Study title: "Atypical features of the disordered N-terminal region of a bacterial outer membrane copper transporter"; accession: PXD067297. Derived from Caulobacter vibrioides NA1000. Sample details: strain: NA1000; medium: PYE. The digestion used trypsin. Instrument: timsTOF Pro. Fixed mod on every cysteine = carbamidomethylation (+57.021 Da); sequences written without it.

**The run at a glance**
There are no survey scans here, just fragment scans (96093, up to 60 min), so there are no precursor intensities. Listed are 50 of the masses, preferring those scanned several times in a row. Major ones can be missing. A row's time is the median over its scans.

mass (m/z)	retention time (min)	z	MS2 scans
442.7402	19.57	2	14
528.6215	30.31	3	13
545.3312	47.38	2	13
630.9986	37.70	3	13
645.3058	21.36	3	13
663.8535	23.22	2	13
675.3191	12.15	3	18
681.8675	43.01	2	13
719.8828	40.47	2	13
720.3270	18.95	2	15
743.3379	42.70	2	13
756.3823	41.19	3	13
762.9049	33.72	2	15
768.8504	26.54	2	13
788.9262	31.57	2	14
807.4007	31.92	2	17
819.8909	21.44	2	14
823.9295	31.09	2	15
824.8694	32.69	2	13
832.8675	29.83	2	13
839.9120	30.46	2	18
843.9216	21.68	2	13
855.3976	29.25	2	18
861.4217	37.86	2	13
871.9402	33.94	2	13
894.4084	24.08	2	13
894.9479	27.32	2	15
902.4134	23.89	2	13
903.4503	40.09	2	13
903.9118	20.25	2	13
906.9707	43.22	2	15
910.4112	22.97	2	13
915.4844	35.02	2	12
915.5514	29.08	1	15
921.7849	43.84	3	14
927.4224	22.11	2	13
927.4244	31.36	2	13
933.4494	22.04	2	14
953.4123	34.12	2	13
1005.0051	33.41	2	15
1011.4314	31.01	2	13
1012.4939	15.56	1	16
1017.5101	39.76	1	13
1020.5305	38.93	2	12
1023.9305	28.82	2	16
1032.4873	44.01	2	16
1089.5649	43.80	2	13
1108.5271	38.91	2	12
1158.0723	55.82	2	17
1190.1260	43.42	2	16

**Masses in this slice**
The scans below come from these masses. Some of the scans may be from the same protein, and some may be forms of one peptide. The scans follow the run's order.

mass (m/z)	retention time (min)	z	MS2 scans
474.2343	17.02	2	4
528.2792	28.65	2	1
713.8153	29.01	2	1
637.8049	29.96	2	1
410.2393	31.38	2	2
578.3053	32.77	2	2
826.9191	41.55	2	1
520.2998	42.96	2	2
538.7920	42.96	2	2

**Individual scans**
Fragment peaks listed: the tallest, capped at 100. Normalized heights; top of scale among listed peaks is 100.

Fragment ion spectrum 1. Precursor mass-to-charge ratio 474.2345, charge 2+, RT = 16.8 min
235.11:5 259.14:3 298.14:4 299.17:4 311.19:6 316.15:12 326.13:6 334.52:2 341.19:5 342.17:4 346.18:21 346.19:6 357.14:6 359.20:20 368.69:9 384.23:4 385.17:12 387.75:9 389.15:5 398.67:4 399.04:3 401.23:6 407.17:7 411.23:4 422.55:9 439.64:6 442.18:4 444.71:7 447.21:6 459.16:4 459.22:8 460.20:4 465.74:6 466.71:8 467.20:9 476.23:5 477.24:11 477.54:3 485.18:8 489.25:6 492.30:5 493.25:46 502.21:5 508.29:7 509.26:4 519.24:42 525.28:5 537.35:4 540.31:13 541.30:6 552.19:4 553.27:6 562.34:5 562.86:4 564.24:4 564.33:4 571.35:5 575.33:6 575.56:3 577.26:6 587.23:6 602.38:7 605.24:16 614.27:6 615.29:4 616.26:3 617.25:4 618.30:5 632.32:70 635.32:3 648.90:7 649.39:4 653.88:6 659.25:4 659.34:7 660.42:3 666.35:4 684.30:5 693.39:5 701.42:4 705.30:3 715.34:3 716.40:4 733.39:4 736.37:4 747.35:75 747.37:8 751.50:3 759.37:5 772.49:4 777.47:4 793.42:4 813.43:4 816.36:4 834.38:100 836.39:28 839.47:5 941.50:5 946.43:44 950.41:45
Interpreted peaks: 298.14 is b3-H2O, 316.15 is b3, 341.19 is y3-H2O, 359.20 is y3, 389.15 is internal DLC, 411.23 is b4-H2O, 502.21 is y4-NH3, 519.24 is y4, 632.32 is y5, 747.35 is y6, 834.38 is y7
Peptide call: ISDLCPSR [high, 99%]
Source protein: Endonuclease III (nth, A0A0H3CCN1)

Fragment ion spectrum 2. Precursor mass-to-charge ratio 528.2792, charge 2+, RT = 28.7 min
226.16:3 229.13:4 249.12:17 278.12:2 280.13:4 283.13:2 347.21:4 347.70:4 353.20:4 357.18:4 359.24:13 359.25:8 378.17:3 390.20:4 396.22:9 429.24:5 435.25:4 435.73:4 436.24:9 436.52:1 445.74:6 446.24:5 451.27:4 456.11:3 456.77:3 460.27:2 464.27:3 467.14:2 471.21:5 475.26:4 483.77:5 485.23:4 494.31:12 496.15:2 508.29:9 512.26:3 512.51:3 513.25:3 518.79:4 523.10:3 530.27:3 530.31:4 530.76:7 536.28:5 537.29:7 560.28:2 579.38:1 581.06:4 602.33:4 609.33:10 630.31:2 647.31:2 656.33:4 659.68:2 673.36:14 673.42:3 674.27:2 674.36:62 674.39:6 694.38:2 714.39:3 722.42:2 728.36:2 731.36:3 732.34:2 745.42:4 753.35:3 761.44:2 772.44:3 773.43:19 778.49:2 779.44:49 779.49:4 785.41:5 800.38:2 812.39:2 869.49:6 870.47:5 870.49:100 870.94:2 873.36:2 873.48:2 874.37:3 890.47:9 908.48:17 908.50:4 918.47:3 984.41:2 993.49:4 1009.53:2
Interpreted peaks: 226.16 is y2-H2O, 249.12 is a2, 353.20 is y6-NH3 2+, 445.74 is y8-H2O 2+, 446.24 is y8-NH3 2+, 494.31 is y4, 609.33 is y5, 722.42 is y6, 761.44 is y7-H2O, 779.44 is y7, 812.39 is b7, 890.47 is y8-H2O, 908.48 is y8
Peptide call: FEGLDLHPK [high, 99%]
Source protein: Endonuclease III (nth, A0A0H3CCN1)

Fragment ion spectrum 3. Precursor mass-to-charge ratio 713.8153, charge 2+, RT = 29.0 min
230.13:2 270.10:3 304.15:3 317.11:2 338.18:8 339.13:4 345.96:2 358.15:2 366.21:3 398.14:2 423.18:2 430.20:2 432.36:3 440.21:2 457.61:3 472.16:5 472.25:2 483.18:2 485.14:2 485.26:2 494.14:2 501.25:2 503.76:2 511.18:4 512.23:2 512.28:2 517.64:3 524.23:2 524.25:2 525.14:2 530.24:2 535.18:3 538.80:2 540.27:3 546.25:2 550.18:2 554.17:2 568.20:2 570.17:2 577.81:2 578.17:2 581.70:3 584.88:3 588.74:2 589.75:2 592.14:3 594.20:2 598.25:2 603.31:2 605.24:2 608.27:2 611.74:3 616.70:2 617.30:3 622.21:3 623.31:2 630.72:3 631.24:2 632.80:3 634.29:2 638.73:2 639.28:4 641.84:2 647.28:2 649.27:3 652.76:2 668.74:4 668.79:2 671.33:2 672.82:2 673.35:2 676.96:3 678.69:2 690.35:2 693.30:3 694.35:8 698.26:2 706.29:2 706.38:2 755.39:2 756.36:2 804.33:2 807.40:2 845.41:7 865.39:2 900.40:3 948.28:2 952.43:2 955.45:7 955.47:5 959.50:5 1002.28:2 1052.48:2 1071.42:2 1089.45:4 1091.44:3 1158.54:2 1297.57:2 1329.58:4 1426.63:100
Interpreted peaks: 270.10 is b3, 338.18 is y2, 339.13 is b4-H2O, 472.16 is b5, 511.18 is b6-H2O, 524.25 is y4, 568.20 is b7-H2O, 623.31 is y5, 694.35 is y6, 804.33 is b9, 955.47 is y9, 1052.48 is y10-H2O, 1071.42 is b12-H2O, 1089.45 is b12, 1329.58 is y13, 1426.63 is p
Peptide call: PGDSDGGFAVADYR [high, 99%]
Source protein: Amylosucrase SucB (CCNA_01193, A0A0H3C6Q6)

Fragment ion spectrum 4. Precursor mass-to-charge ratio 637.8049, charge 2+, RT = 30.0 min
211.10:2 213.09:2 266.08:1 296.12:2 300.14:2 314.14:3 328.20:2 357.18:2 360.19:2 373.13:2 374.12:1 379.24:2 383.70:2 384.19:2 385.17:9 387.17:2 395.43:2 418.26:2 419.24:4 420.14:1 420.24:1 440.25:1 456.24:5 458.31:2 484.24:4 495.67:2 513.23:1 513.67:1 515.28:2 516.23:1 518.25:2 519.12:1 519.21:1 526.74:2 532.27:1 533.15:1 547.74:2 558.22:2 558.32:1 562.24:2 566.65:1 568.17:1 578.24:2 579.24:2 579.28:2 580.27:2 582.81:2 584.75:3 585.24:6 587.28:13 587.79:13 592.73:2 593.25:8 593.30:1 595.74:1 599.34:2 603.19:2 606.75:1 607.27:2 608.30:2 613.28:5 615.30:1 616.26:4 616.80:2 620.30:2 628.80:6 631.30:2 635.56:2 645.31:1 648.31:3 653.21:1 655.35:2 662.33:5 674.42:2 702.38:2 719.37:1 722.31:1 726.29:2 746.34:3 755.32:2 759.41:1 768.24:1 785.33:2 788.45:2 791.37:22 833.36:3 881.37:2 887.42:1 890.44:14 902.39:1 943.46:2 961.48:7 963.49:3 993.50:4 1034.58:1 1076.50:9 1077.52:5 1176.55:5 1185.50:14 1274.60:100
Interpreted peaks: 296.12 is b3-H2O, 314.14 is b3, 357.18 is a4, 373.13 is internal EQD, 385.17 is b4, 419.24 is y3, 484.24 is b5, 587.28 is y10 2+, 587.79 is y10 2+ isotope, 613.28 is b6, 628.80 is p-H2O 2+, 645.31 is y5-NH3, 662.33 is y5, 791.37 is y6, 890.44 is y7, 943.46 is y8-H2O, 961.48 is y8, 1076.50 is y9, 1274.60 is p
Peptide call: TPDAVEQDLMR [high, 99%]
Source protein: Endonuclease III (nth, A0A0H3CCN1)

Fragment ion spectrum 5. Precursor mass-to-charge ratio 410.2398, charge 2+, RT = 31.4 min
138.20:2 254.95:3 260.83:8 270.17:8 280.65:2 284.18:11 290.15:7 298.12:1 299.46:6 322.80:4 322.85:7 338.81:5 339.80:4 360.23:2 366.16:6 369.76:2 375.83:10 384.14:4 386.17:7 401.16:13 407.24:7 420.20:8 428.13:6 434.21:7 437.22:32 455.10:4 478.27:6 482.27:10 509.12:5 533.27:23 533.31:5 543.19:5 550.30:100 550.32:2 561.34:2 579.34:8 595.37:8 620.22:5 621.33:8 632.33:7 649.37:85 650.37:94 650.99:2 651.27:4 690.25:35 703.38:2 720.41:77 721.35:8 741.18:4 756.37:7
Interpreted peaks: 290.15 is y2, 360.23 is internal VLF, 437.22 is y3, 533.27 is y4-NH3, 550.30 is y4, 632.33 is y5-NH3, 649.37 is y5, 703.38 is y6-NH3, 720.41 is y6
Peptide call: VAVLFDR [high, 99%]
Source protein: Endonuclease III (nth, A0A0H3CCN1)

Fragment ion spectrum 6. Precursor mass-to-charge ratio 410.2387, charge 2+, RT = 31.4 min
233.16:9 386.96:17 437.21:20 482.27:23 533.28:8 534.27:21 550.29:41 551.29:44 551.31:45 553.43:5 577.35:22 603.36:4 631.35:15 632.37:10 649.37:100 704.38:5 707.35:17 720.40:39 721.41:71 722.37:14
Same precursor as scan 5 and at about the same time. The peaks in common include that scan's y3, y4, y5 and y6.
Interpreted peaks: 437.21 is y3, 533.28 is y4-NH3, 550.29 is y4, 631.35 is y5-H2O, 649.37 is y5, 720.40 is y6
Peptide call: VAVLFDR [high, 99%]
Source protein: Endonuclease III (nth, A0A0H3CCN1)

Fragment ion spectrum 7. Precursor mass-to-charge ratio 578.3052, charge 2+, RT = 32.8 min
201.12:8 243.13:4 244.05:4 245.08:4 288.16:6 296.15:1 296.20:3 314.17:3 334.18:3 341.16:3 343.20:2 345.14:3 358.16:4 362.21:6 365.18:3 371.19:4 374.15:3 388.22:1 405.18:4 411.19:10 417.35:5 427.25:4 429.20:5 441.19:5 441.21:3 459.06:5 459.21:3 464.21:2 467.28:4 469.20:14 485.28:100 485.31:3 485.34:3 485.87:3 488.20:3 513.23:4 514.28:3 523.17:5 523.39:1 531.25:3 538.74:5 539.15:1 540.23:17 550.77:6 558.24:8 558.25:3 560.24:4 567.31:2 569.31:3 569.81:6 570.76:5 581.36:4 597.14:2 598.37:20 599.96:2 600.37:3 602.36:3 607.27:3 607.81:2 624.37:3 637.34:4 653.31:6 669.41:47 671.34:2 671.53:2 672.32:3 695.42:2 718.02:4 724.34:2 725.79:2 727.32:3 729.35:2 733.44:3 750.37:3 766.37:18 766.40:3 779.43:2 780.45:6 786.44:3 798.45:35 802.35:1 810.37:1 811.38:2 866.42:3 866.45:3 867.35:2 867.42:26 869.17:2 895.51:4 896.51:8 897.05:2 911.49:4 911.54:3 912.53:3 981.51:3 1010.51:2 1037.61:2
Interpreted peaks: 243.13 is internal LE, 245.08 is b2, 314.17 is internal LEA, 358.16 is b3, 388.22 is y4, 427.25 is internal LEAL, 429.20 is internal DLEA, 469.20 is b4-H2O, 485.28 is y5, 540.23 is b5-H2O, 558.24 is b5, 569.31 is p-H2O 2+, 598.37 is y6, 653.31 is b6-H2O, 669.41 is y7, 671.34 is b6, 750.37 is b7-H2O, 780.45 is y8-H2O, 798.45 is y8, 911.54 is y9
Peptide call: EDLEALPGVGR [high, 99%]
Source protein: Endonuclease III (nth, A0A0H3CCN1)

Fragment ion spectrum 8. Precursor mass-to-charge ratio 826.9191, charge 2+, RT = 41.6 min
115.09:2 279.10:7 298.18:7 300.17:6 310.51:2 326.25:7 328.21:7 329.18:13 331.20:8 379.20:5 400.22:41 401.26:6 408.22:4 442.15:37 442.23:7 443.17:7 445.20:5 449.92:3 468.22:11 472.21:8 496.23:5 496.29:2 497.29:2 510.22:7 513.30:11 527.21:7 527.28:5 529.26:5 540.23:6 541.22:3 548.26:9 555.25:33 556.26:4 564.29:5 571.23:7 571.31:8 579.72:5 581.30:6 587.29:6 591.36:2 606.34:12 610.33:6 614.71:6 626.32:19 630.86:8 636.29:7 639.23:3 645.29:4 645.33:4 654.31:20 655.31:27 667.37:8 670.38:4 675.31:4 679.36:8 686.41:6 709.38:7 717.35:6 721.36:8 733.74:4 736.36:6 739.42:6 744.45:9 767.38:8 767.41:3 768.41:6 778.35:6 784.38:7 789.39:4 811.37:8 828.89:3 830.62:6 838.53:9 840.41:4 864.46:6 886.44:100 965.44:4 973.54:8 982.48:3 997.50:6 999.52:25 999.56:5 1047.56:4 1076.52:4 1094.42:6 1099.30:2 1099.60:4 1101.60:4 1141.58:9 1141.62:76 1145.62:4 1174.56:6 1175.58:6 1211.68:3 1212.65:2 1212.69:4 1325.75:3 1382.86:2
Interpreted peaks: 279.10 is b2, 300.17 is y3-NH3, 442.15 is b3, 555.25 is b4, 606.34 is y12 2+, 626.32 is a5, 636.29 is b5-H2O, 654.31 is b5, 679.36 is y13-NH3 2+, 767.41 is b6, 789.39 is y8, 864.46 is b7, 886.44 is y9, 982.48 is y10-NH3, 999.52 is y10, 1211.68 is y12
Peptide call: DYYIVLPDAQSAAAR [fairly high, 90%]
Source protein: Amylosucrase SucB (CCNA_01193, A0A0H3C6Q6)

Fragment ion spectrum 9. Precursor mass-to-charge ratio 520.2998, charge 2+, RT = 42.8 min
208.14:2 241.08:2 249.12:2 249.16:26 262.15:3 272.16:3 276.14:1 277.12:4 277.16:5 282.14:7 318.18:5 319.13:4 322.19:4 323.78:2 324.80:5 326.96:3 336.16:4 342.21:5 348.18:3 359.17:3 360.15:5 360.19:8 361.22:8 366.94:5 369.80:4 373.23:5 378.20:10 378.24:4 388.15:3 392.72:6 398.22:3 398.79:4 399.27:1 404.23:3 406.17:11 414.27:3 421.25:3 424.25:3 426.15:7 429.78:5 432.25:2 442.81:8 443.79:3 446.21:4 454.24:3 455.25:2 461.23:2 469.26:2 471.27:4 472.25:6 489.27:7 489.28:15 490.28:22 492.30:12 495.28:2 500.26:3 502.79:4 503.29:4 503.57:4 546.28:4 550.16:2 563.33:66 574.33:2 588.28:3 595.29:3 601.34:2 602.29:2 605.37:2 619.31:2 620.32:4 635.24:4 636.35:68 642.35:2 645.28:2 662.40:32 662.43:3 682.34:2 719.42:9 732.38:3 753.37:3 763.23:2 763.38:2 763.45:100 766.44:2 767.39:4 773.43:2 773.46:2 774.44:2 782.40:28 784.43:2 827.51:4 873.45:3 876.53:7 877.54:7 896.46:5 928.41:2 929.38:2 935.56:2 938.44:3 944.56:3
Interpreted peaks: 249.16 is a2, 272.16 is internal IAS, 277.16 is b2, 322.19 is y2, 373.23 is y7-H2O 2+, 492.30 is y4, 605.37 is y5, 763.45 is y7, 876.53 is y8, 877.54 is y8 isotope
Peptide call: YIASIGLFR [high, 98%]
Source protein: Endonuclease III (nth, A0A0H3CCN1)

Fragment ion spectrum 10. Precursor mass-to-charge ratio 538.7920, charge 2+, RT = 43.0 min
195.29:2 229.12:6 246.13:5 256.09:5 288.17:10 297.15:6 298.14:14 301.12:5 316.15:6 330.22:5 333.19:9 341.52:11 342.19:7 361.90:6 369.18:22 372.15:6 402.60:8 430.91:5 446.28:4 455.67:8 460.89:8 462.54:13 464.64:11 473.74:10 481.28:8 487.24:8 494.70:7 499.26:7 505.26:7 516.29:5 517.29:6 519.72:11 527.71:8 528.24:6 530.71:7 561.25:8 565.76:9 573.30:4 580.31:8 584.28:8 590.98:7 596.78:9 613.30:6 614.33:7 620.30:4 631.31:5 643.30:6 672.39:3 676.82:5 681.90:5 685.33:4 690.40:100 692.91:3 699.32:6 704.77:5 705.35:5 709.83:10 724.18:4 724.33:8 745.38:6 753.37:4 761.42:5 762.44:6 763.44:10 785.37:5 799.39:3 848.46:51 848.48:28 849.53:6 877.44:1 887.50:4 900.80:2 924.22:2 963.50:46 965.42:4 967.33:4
Interpreted peaks: 229.12 is b2, 298.14 is b3-H2O, 316.15 is b3, 333.19 is y2, 369.18 is b4-H2O, 446.28 is y3, 473.74 is y8-NH3 2+, 613.30 is b6-H2O, 631.31 is b6, 690.40 is y5, 848.46 is y7, 963.50 is y8
Peptide call: LDSAPFLWK [high, 99%]
Source protein: Amylosucrase SucB (CCNA_01193, A0A0H3C6Q6)

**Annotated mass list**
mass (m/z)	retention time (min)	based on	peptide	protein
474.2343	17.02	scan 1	ISDLCPSR	nth
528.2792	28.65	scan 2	FEGLDLHPK	nth
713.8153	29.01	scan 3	PGDSDGGFAVADYR	Amylosucrase SucB (A0A0H3C6Q6)
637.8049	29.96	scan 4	TPDAVEQDLMR	nth
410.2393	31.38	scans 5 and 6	VAVLFDR	nth
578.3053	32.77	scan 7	EDLEALPGVGR	nth
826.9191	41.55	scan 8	DYYIVLPDAQSAAAR	Amylosucrase SucB (A0A0H3C6Q6)
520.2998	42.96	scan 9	YIASIGLFR	nth
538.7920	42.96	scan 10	LDSAPFLWK	Amylosucrase SucB (A0A0H3C6Q6)

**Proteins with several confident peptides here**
- Scans 1, 2, 4, 5, 6, 7 and 9: 6 peptides of Endonuclease III (nth, A0A0H3CCN1). These scans cover residues 35-50, 104-112, 138-148, 184-194 and 228-235 of its 241 residues.
- Scans 3, 8 and 10: 3 peptides of Amylosucrase SucB (CCNA_01193, A0A0H3C6Q6). These scans cover residues 123-136, 190-204 and 269-277 of its 609 residues.